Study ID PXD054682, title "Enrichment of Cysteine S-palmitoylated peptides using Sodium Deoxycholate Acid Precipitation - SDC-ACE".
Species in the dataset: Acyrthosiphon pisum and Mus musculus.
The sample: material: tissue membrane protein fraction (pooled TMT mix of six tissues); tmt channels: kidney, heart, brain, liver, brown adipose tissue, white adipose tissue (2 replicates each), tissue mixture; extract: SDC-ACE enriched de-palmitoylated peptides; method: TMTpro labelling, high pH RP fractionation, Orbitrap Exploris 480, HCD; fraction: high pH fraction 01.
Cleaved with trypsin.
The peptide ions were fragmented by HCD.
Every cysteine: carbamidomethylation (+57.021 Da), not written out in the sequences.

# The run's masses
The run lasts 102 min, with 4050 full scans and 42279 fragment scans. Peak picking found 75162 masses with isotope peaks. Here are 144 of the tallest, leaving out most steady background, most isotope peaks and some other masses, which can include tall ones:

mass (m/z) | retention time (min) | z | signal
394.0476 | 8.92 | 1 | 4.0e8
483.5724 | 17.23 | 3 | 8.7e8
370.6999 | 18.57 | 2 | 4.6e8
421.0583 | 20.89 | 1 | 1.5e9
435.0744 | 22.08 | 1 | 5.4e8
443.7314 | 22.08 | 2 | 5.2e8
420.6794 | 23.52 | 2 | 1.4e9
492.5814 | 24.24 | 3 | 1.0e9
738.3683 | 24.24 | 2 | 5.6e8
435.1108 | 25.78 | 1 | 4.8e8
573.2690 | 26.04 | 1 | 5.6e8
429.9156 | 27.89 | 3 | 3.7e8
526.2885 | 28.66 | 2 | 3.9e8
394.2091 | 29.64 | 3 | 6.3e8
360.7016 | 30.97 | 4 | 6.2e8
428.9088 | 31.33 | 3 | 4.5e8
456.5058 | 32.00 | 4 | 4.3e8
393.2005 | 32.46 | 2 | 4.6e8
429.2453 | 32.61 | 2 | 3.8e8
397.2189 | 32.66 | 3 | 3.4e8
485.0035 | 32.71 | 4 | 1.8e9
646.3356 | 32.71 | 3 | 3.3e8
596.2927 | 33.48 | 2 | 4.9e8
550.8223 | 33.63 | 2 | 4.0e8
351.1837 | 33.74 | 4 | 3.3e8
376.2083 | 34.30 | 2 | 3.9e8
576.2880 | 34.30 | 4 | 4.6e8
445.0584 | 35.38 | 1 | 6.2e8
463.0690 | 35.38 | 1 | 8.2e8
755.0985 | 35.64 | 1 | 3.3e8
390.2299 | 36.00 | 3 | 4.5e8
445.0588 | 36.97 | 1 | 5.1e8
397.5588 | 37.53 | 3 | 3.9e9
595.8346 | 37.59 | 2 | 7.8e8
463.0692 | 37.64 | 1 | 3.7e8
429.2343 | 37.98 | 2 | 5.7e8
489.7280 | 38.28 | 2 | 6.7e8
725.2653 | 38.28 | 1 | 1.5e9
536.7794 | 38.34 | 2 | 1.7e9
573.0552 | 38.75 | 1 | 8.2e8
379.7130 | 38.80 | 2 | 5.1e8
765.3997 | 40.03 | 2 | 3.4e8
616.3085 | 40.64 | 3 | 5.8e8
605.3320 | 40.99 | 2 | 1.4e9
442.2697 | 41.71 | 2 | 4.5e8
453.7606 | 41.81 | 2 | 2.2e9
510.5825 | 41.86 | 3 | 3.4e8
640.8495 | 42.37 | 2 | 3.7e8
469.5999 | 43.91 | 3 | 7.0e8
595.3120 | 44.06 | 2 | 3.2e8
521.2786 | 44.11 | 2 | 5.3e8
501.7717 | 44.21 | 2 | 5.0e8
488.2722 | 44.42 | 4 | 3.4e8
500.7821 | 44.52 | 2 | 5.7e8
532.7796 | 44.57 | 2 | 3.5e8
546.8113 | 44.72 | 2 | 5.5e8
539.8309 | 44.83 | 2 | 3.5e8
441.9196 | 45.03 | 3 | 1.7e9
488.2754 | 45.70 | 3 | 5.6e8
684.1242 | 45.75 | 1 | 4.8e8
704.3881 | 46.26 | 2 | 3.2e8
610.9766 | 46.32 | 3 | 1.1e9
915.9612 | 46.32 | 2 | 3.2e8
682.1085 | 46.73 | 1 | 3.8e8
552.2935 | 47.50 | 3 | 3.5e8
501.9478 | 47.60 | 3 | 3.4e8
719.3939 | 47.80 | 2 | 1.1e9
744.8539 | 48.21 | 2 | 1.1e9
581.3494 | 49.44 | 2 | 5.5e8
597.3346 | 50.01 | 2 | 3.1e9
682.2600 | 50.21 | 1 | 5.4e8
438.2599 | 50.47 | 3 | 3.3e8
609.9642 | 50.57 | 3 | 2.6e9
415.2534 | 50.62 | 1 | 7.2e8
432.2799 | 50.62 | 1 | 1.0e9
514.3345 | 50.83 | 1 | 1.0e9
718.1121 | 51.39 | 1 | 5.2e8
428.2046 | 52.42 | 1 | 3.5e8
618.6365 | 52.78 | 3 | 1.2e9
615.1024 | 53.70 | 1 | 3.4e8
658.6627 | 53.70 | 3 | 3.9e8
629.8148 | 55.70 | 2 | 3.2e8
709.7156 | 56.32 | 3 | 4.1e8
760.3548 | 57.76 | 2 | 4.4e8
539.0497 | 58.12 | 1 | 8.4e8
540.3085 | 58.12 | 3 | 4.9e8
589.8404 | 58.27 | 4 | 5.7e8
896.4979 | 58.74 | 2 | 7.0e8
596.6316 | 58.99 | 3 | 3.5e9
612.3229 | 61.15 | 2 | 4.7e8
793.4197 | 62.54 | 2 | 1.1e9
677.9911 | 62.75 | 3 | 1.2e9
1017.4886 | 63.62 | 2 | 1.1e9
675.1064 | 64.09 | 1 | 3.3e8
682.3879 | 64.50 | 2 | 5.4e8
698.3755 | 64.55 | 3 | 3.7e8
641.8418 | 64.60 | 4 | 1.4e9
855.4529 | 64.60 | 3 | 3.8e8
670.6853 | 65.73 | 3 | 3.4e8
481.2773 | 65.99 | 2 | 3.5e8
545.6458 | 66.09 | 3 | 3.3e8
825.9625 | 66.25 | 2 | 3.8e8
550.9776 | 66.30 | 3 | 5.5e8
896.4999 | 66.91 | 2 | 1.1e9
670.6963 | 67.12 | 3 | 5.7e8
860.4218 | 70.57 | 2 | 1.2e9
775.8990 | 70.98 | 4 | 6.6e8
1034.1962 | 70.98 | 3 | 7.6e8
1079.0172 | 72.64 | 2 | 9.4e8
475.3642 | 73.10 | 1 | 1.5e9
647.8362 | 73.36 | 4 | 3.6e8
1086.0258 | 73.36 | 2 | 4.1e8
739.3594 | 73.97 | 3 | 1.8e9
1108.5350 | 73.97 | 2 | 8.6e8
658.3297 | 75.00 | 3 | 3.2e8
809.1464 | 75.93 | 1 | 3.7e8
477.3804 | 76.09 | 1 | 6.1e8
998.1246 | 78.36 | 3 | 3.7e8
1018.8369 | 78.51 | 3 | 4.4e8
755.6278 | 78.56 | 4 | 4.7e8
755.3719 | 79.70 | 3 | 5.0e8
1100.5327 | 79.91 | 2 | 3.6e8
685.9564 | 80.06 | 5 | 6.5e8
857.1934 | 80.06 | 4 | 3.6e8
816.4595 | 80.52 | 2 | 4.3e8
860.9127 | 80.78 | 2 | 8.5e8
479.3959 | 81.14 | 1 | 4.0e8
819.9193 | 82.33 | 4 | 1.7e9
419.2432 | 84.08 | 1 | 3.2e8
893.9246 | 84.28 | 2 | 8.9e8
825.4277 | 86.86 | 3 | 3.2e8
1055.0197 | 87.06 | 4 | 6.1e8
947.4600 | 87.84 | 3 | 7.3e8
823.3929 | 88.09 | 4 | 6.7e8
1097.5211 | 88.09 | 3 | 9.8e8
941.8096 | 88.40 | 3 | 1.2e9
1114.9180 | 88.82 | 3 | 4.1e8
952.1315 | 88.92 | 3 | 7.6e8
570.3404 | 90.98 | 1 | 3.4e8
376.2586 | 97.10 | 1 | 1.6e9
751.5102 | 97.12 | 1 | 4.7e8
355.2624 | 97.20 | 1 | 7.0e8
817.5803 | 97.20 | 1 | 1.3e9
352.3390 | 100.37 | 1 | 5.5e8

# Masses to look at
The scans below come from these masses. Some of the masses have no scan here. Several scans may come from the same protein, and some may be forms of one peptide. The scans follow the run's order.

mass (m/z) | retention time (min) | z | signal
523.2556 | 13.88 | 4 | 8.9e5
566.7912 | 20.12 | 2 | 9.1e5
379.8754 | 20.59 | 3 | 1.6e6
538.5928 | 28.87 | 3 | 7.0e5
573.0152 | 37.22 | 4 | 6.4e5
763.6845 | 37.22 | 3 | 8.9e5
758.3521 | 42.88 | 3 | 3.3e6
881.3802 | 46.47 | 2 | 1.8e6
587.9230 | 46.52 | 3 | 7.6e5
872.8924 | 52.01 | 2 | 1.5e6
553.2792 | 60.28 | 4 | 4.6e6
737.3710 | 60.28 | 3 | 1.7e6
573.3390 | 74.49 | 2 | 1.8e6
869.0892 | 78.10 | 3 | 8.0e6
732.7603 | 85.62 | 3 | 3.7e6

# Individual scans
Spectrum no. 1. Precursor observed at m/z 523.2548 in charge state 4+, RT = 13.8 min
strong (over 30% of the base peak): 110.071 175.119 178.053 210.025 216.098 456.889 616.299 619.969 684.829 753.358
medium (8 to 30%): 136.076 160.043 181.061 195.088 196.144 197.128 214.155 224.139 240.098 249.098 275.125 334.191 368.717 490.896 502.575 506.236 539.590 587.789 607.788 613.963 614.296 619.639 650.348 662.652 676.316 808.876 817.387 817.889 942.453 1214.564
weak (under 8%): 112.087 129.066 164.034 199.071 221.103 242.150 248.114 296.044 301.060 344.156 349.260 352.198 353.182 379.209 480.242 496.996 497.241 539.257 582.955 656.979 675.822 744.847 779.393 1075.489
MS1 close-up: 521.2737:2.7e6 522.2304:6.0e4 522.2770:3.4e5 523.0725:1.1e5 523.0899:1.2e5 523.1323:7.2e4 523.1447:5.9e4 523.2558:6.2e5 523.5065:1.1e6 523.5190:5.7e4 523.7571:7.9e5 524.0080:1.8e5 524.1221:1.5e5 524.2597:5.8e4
What each peak is:
110.07 imm H
112.09 imm R-NH3
136.08 imm Y
175.12 y(1)+
195.09 int HG
199.07 b(2)-NH3+
214.16 int QL-CO
216.10 b(2)+
242.15 int QL
275.13 int HH
334.19 y(5)++
344.16 b(3)+
379.21 int LQH
456.89 y(11)+++
480.24 y(7)++
502.58 y(12)+++
582.96 y(14)+++
587.79 y(9)++
607.79 y(10)-NH3++
616.30 y(10)++
650.35 y(5)-NH3+
675.82 y(11)-H2O++
676.32 y(11)-NH3++
684.83 y(11)++
744.85 y(12)-NH3++
753.36 y(12)++
779.39 y(6)-NH3+
808.88 y(13)-NH3++
817.39 y(13)++
817.89 y(13)++ isotope
942.45 y(7)-NH3+
1214.56 y(10)-NH3+
Rank 1: SQQLQHHGSQYEAQHRR (confident, 99%)
Source protein: Suppressor of tumorigenicity 7 protein (St7, Q99M96)

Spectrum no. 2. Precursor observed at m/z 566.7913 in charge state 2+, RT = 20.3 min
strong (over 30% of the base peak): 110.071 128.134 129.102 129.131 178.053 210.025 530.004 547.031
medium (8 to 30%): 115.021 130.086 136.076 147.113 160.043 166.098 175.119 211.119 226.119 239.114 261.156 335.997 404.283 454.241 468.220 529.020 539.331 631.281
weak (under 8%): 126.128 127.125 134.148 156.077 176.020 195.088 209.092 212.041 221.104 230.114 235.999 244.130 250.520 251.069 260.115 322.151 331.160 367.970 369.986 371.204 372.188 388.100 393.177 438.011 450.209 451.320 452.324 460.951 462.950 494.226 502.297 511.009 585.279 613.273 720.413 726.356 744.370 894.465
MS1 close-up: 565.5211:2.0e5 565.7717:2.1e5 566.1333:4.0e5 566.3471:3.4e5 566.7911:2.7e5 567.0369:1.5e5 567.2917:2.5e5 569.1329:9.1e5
What each peak is:
110.07 imm H
129.10 y(1)-H2O+
130.09 y(1)-NH3+
136.08 imm Y
147.11 y(1)+
211.12 a(2)+
221.10 b(2)-H2O+
239.11 b(2)+
244.13 y(2)-NH3+
261.16 y(2)+
322.15 b(3)-H2O+
331.16 int TTQ
371.20 y(3)-H2O+
372.19 y(3)-NH3+
393.18 int TQY
450.21 b(4)-H2O+
468.22 b(4)+
494.23 int TTQY
502.30 y(4)+
613.27 b(5)-H2O+
631.28 b(5)+
726.36 b(6)-H2O+
744.37 b(6)+
894.47 y(7)+
Rank 1: HTTQYLQNK (confident, 99%)
Source protein: Acyl-coenzyme A amino acid N-acyltransferase 1 (Acnat1, A2AKK5)

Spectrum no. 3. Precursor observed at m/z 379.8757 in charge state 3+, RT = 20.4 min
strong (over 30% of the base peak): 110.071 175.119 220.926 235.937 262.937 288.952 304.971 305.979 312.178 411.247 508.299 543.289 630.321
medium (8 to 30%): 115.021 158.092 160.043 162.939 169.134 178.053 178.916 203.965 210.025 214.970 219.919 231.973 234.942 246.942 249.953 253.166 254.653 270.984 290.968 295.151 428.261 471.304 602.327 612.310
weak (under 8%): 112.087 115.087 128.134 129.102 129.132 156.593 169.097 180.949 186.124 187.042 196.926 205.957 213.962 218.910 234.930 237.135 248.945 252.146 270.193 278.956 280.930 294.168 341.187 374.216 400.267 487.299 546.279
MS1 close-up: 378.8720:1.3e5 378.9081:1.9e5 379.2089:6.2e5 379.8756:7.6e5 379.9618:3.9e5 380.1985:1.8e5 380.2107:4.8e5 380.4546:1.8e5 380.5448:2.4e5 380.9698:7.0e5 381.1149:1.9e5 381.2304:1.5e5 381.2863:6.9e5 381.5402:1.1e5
What each peak is:
110.07 imm H
112.09 imm R-NH3
156.59 y(2)++
158.09 y(1)-NH3+
175.12 y(1)+
237.14 int VH
253.17 b(2)-NH3+
254.65 y(4)++
270.19 b(2)+
294.17 y(2)-H2O+
295.15 y(2)-NH3+
312.18 y(2)+
400.27 a(4)+
411.25 y(3)+
428.26 b(4)+
508.30 y(4)+
543.29 b(5)+
602.33 a(6)+
612.31 b(6)-H2O+
630.32 b(6)+
Rank 1: LRASDSPVHR (confident, 99%)
Source protein: Polyisoprenoid diphosphate/phosphate phosphohydrolase PLPP6 (Plpp6, Q9D4F2)

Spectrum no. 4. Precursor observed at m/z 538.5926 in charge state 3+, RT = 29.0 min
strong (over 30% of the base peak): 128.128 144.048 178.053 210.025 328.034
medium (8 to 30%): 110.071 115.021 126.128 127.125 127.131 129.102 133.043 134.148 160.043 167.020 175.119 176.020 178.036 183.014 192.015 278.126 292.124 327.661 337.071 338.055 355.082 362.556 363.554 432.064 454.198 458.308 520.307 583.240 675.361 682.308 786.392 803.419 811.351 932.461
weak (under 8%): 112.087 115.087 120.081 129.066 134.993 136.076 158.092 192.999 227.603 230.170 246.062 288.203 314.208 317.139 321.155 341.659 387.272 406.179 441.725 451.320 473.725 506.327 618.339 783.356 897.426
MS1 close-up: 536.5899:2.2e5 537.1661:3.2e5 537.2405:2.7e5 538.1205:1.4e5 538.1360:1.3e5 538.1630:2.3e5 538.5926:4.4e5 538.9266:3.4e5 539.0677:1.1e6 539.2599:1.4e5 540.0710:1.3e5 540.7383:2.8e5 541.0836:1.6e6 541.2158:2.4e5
What each peak is:
110.07 imm H
112.09 imm R-NH3
133.04 a(1)+
158.09 y(1)-NH3+
175.12 y(1)+
227.60 b(3)++
288.20 y(2)+
292.12 b(4)++
317.14 b(2)+
341.66 b(5)++
387.27 y(3)+
406.18 b(6)++
454.20 b(3)+
458.31 y(4)+
583.24 b(4)+
618.34 y(5)+
675.36 y(6)+
682.31 b(5)+
783.36 a(6)+
786.39 y(7)-NH3+
803.42 y(7)+
811.35 b(6)+
932.46 y(8)+
Rank 1: CRHEVEQGCAVLR (confident, 99%)
Source protein: Talin rod domain-containing protein 1 (Tlnrd1, Q9ERE8)

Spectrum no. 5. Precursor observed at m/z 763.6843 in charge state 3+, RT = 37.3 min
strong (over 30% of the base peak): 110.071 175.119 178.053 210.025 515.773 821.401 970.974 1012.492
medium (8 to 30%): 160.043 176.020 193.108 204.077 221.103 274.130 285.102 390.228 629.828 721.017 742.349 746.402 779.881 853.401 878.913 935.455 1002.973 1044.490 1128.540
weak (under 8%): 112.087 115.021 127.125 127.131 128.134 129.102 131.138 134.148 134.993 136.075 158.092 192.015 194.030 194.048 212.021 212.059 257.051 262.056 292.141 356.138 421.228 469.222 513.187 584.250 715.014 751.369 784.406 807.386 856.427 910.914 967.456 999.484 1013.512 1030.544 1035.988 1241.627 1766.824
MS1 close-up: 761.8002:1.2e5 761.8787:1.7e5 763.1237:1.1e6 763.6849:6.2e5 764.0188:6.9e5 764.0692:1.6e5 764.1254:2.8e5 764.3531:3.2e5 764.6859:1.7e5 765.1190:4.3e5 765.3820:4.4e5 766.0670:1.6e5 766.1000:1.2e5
What each peak is:
110.07 imm H
112.09 imm R-NH3
158.09 y(1)-NH3+
175.12 y(1)+
221.10 b(2)-CH4SO+
285.10 b(2)+
292.14 b(3)-CH4SO+
356.14 b(3)+
469.22 b(4)+
515.77 y(8)++
584.25 b(5)+
629.83 y(10)++
742.35 prec-CH4SO+++
751.37 y(12)++
779.88 y(13)++
784.41 y(6)-NH3+
821.40 y(14)-CH4SO++
853.40 y(14)++
878.91 y(15)-CH4SO++
910.91 y(15)++
935.46 y(16)-CH4SO++
967.46 y(16)++
970.97 y(17)-CH4SO++
1002.97 y(17)++
1013.51 y(8)-NH3+
1030.54 y(8)+
1128.54 y(9)-NH3+
1241.63 y(10)-NH3+
Rank 1: HM(ox)ALDM(ox)GNEIDTQNRQIDR (confident, 99%)
Source protein: Synaptosomal-associated protein 25 (Snap25, P60879)

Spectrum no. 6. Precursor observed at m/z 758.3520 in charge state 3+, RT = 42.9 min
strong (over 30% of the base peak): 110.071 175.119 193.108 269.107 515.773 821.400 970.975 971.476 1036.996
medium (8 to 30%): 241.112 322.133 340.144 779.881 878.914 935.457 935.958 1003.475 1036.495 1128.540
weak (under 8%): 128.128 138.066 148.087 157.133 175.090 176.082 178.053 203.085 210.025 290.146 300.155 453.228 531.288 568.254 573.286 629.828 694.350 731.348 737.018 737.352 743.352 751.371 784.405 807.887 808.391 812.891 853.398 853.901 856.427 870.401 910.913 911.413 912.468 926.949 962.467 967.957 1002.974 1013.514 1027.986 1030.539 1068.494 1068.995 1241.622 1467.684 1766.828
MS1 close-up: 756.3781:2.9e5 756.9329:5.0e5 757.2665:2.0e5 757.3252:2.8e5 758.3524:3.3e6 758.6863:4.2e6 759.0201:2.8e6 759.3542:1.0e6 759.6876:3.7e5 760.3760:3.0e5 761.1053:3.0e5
Compared with scan 5, the neutral mass is about 16.00 Da lighter. The peaks in common include scan 5's y(8)+, y(8)++, y(10)++, y(12)++, y(13)++, y(14)++, y(15)++ and y(17)++. Shifted by that mass: that scan's b(2)+ to 269.11, b(3)+ to 340.14, b(4)+ to 453.23, b(5)+ to 568.25.
What each peak is:
110.07 imm H
175.09 int MA-CO
175.12 y(1)+
203.09 int MA
241.11 a(2)+
269.11 b(2)+
290.15 y(2)+
300.16 int ALD
322.13 b(3)-H2O+
340.14 b(3)+
453.23 b(4)+
515.77 y(8)++
531.29 y(4)+
568.25 b(5)+
573.29 y(9)++
629.83 y(10)++
694.35 y(11)++
737.02 prec-CH4SO+++
737.35 prec-CH4SO+++ isotope
751.37 y(12)++
779.88 y(13)++
784.41 y(6)-NH3+
821.40 y(14)-CH4SO++
853.40 y(14)++
853.90 y(14)++ isotope
878.91 y(15)-CH4SO++
910.91 y(15)++
911.41 y(15)++ isotope
912.47 y(7)-NH3+
970.98 y(17)-CH4SO++
971.48 y(17)-CH4SO++ isotope
1002.97 y(17)++
1003.48 y(17)++ isotope
1013.51 y(8)-NH3+
1030.54 y(8)+
1036.50 y(18)-CH4SO++
1037.00 y(18)-CH4SO++ isotope
1068.49 y(18)++
1069.00 y(18)++ isotope
1128.54 y(9)-NH3+
1241.62 y(10)-NH3+
Rank 1: HMALDM(ox)GNEIDTQNRQIDR (confident, 99%)
Source protein: Synaptosomal-associated protein 25 (Snap25, P60879)

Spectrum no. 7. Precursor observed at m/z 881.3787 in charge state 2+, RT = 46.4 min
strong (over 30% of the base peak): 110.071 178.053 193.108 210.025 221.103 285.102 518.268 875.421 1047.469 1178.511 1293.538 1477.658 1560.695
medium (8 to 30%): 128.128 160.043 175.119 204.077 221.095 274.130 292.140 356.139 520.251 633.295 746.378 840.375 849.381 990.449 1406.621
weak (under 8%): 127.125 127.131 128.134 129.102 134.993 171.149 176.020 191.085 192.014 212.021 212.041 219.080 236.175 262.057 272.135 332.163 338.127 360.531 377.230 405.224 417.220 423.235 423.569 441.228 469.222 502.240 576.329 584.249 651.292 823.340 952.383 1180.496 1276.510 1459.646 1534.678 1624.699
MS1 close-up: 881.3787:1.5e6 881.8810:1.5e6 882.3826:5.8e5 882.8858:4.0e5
Against scan 5, this peptide measures about 527.29 Da lighter. Recurring here: scan 5's b(2)+, b(3)+, b(4)+, b(5)+ and y(1)+.
What each peak is:
110.07 imm H
175.12 y(1)+
191.09 int M(ox)A-CO
219.08 int M(ox)A
221.10 b(2)-CH4SO+
272.14 y(2)-NH3+
285.10 b(2)+
292.14 b(3)-CH4SO+
332.16 int M(ox)AL
338.13 b(3)-H2O+
356.14 b(3)+
405.22 b(4)-CH4SO+
417.22 y(3)+
441.23 a(4)+
469.22 b(4)+
518.27 y(4)+
520.25 b(5)-CH4SO+
584.25 b(5)+
633.30 y(5)+
651.29 b(6)-CH4SO+
746.38 y(6)+
823.34 b(8)-CH4SO+
849.38 prec-CH4SO++
875.42 y(7)+
952.38 b(9)-CH4SO+
990.45 y(8)+
1047.47 y(9)+
1178.51 y(10)+
1180.50 b(11)-CH4SO+
1276.51 y(11)-NH3+
1293.54 y(11)+
1406.62 y(12)+
1459.65 y(13)-H2O+
1477.66 y(13)+
1560.70 y(14)-CH4SO+
1624.70 y(14)+
Rank 1: HM(ox)ALDMGN(deam)EIDTQNR (confident, 99%)
Source protein: Synaptosomal-associated protein 25 (Snap25, P60879)

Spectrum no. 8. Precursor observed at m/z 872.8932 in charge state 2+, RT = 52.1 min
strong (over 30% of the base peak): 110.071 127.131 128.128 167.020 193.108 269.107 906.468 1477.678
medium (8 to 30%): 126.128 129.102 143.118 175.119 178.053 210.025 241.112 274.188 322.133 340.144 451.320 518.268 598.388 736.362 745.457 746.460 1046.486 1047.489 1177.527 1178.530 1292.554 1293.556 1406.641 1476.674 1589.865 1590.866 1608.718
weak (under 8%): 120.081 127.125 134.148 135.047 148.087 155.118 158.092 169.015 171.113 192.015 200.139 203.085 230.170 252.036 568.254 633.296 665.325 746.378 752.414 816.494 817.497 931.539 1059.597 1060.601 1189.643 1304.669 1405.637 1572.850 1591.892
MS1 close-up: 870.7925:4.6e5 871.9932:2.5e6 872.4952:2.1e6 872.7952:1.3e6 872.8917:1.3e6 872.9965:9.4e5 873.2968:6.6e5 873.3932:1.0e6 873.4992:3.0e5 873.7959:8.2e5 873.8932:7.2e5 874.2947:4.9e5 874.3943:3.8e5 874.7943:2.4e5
Against scan 7, the neutral mass is about 16.97 Da lighter. Recurring here: that scan's y(1)+, y(4)+, y(5)+ and y(6)+.
What each peak is:
110.07 imm H
158.09 y(1)-NH3+
175.12 y(1)+
241.11 a(2)+
269.11 b(2)+
322.13 b(3)-H2O+
340.14 b(3)+
518.27 y(4)+
568.25 b(5)+
633.30 y(5)+
746.38 y(6)+
1046.49 y(9)+
1047.49 y(9)+ isotope
1177.53 y(10)+
1292.55 y(11)+
1405.64 y(12)+
1476.67 y(13)+
Rank 1: HMALDMGNEIDTQNR (confident, 99%)
Source protein: Synaptosomal-associated protein 25 (Snap25, P60879)

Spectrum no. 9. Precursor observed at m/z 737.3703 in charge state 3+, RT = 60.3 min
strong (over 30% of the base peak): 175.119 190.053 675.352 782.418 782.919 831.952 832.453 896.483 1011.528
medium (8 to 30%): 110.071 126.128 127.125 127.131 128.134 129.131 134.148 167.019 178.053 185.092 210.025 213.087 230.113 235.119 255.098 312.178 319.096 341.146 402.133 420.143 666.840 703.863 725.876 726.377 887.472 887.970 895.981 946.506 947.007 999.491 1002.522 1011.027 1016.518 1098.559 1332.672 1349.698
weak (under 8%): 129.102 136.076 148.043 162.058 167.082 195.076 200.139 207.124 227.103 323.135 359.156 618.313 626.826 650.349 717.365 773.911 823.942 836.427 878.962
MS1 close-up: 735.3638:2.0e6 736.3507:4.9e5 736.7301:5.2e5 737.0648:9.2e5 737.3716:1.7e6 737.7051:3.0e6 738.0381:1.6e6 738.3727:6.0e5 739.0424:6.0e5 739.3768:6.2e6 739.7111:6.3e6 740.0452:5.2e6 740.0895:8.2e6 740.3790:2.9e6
What each peak is:
110.07 imm H
136.08 imm Y
162.06 a(1)+
175.12 y(1)+
190.05 b(1)+
207.12 int PH-CO
230.11 int TQ
235.12 int PH
255.10 b(2)-CH4SO+
312.18 y(2)+
319.10 b(2)+
341.15 int ETQ-H2O
359.16 int ETQ
402.13 b(3)-H2O+
420.14 b(3)+
618.31 y(9)-NH3++
626.83 y(9)++
650.35 y(5)-NH3+
666.84 y(10)-NH3++
675.35 y(10)++
717.37 y(11)-NH3++
725.88 y(11)++
726.38 y(11)++ isotope
773.91 y(12)-NH3++
782.42 y(12)++
782.92 y(12)++ isotope
831.95 y(13)++
832.45 y(13)++ isotope
836.43 y(6)-NH3+
887.47 y(14)-NH3++
887.97 y(14)-NH3++ isotope
895.98 y(14)++
896.48 y(14)++ isotope
946.51 y(15)++
947.01 y(15)++ isotope
999.49 y(7)-NH3+
1002.52 y(16)-NH3++
1011.03 y(16)++
1011.53 y(16)++ isotope
1016.52 y(7)+
1098.56 y(8)-NH3+
1332.67 y(10)-NH3+
1349.70 y(10)+
Rank 1: (ac)-M(ox)ETQVLTPHVYWAQRHR (confident, 99%)
Source protein: Very-long-chain (3R)-3-hydroxyacyl-CoA dehydratase 3 (Hacd3, Q8K2C9)

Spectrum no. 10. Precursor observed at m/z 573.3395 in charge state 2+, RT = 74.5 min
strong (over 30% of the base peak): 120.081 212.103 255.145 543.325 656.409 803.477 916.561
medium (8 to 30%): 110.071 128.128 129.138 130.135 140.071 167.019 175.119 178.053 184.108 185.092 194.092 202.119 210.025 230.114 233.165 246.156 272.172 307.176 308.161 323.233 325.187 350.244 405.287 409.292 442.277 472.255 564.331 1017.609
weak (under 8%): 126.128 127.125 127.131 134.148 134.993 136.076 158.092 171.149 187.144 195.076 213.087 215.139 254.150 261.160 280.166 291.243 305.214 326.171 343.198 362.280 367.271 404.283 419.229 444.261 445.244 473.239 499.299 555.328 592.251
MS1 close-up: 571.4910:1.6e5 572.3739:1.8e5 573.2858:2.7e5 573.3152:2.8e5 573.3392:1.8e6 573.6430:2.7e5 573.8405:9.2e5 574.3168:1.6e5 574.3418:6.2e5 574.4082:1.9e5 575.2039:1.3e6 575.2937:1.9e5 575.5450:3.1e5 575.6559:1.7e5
What each peak is:
120.08 imm F
158.09 y(1)-NH3+
175.12 y(1)+
187.14 int TL-CO
202.12 a(2)+
212.10 b(2)-H2O+
213.09 b(2)-NH3+
215.14 int TL
230.11 b(2)+
233.17 int LF-CO
255.15 y(2)-NH3+
261.16 int LF
272.17 y(2)+
325.19 b(3)-H2O+
326.17 b(3)-NH3+
343.20 b(3)+
419.23 int FITG
442.28 y(4)+
472.26 b(4)-H2O+
473.24 b(4)-NH3+
543.33 y(5)+
564.33 prec-H2O++
656.41 y(6)+
803.48 y(7)+
916.56 y(8)+
1017.61 y(9)+
Rank 1: QTLFITGLPR (confident, 99%)
Source protein: Mechanosensitive cation channel TMEM63A (Tmem63a, Q91YT8)

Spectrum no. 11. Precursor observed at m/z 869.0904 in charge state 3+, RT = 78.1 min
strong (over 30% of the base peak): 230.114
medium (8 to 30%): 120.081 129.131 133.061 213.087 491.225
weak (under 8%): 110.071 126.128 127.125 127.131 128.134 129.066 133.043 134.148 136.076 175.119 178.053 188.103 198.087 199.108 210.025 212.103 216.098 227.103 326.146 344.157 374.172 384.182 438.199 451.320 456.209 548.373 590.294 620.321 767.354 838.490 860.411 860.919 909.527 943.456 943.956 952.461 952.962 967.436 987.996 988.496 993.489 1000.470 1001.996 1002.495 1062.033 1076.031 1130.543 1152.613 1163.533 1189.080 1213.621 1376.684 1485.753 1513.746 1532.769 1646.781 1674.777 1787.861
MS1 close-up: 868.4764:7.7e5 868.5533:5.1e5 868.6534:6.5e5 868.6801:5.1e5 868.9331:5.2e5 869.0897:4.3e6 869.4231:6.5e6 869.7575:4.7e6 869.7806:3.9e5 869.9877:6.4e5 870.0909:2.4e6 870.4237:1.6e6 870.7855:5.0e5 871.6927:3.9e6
What each peak is:
110.07 imm H
120.08 imm F
133.04 imm C(cam)
133.06 y(1)+
136.08 imm Y
188.10 a(2)+
198.09 b(2)-H2O+
199.11 int PE-CO
212.10 y(2)-H2O+
213.09 y(2)-NH3+
216.10 b(2)+
227.10 int PE
230.11 y(2)+
326.15 b(3)-H2O+
344.16 b(3)+
374.17 int FPE
438.20 y(4)-H2O+
456.21 y(4)+
491.23 b(4)+
590.29 b(5)+
860.41 b(14)++
860.92 b(14)++ isotope
943.46 b(16)-H2O++
943.96 b(16)-NH3++
952.46 b(16)++
952.96 b(16)++ isotope
993.49 b(17)-NH3++
1000.47 b(8)+
1002.00 b(17)++
1002.50 b(17)++ isotope
1163.53 b(9)+
Rank 1: NTQFVLCHYVVSRDPSVFPEPN (confident, 99%)
Source protein: Sterol 26-hydroxylase, mitochondrial (Cyp27a1, Q9DBG1)

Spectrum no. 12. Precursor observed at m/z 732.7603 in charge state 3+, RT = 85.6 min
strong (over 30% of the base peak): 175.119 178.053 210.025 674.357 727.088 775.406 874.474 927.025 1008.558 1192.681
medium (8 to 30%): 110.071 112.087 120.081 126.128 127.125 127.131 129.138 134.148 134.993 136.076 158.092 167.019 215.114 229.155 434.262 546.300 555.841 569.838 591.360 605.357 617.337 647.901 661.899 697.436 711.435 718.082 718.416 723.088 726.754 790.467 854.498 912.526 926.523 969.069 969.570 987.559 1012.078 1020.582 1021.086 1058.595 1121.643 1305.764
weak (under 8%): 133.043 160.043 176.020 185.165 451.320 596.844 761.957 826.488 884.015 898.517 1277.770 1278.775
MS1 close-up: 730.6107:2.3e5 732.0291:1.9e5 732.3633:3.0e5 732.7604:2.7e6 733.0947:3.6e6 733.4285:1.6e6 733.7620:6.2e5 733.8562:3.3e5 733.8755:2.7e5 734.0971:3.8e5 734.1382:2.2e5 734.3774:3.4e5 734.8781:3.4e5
What each peak is:
112.09 imm R-NH3
158.09 y(1)-NH3+
175.12 y(1)+
215.11 y(2)-NH3+
434.26 b(7)++
546.30 y(6)+
569.84 b(10)++
596.84 b(11)-NH3++
605.36 b(11)++
617.34 y(7)+
661.90 b(12)++
674.36 y(8)+
711.44 b(13)++
726.75 prec-H2O+++
727.09 prec-NH3+++
761.96 b(14)++
775.41 y(9)+
790.47 b(15)++
854.50 b(17)++
874.47 y(10)+
926.52 b(19)++
927.03 b(19)++ isotope
987.56 y(11)+
1008.56 b(9)-NH3+
1058.60 y(12)+
1121.64 b(10)-NH3+
1192.68 b(11)-NH3+
1305.76 b(12)-NH3+
Rank 1: (ac)-ASQLRLRSALALVTGAGSGIGR (confident, 99%)
Source protein: (3R)-3-hydroxyacyl-CoA dehydrogenase (Hsd17b8, P50171)

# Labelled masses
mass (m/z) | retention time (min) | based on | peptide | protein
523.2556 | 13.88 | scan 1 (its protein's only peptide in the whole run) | SQQLQHHGSQYEAQHRR | St7 (rests on one peptide)
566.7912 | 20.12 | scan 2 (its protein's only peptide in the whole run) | HTTQYLQNK | Acnat1 (rests on one peptide)
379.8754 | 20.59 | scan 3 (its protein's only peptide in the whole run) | LRASDSPVHR | Plpp6 (rests on one peptide)
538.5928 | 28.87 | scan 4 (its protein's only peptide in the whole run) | CRHEVEQGCAVLR | Tlnrd1 (rests on one peptide)
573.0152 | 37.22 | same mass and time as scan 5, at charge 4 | HM(ox)ALDM(ox)GNEIDTQNRQIDR | Snap25
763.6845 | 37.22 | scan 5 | HM(ox)ALDM(ox)GNEIDTQNRQIDR | Snap25
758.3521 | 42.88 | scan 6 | HMALDM(ox)GNEIDTQNRQIDR | Snap25
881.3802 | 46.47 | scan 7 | HM(ox)ALDMGN(deam)EIDTQNR | Snap25
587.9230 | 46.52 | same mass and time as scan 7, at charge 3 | HM(ox)ALDMGN(deam)EIDTQNR | Snap25
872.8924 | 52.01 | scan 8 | HMALDMGNEIDTQNR | Snap25
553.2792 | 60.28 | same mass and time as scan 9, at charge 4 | (ac)-M(ox)ETQVLTPHVYWAQRHR | Hacd3
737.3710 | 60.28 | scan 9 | (ac)-M(ox)ETQVLTPHVYWAQRHR | Hacd3
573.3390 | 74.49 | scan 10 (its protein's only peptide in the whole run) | QTLFITGLPR | Tmem63a (rests on one peptide)
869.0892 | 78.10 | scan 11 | NTQFVLCHYVVSRDPSVFPEPN | Cyp27a1
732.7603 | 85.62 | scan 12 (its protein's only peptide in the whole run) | (ac)-ASQLRLRSALALVTGAGSGIGR | Hsd17b8 (rests on one peptide)

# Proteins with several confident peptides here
- Scans 5, 6, 7 and 8: 2 peptides of Synaptosomal-associated protein 25 (Snap25, P60879). These scans cover residues 162-180 of its 206 residues.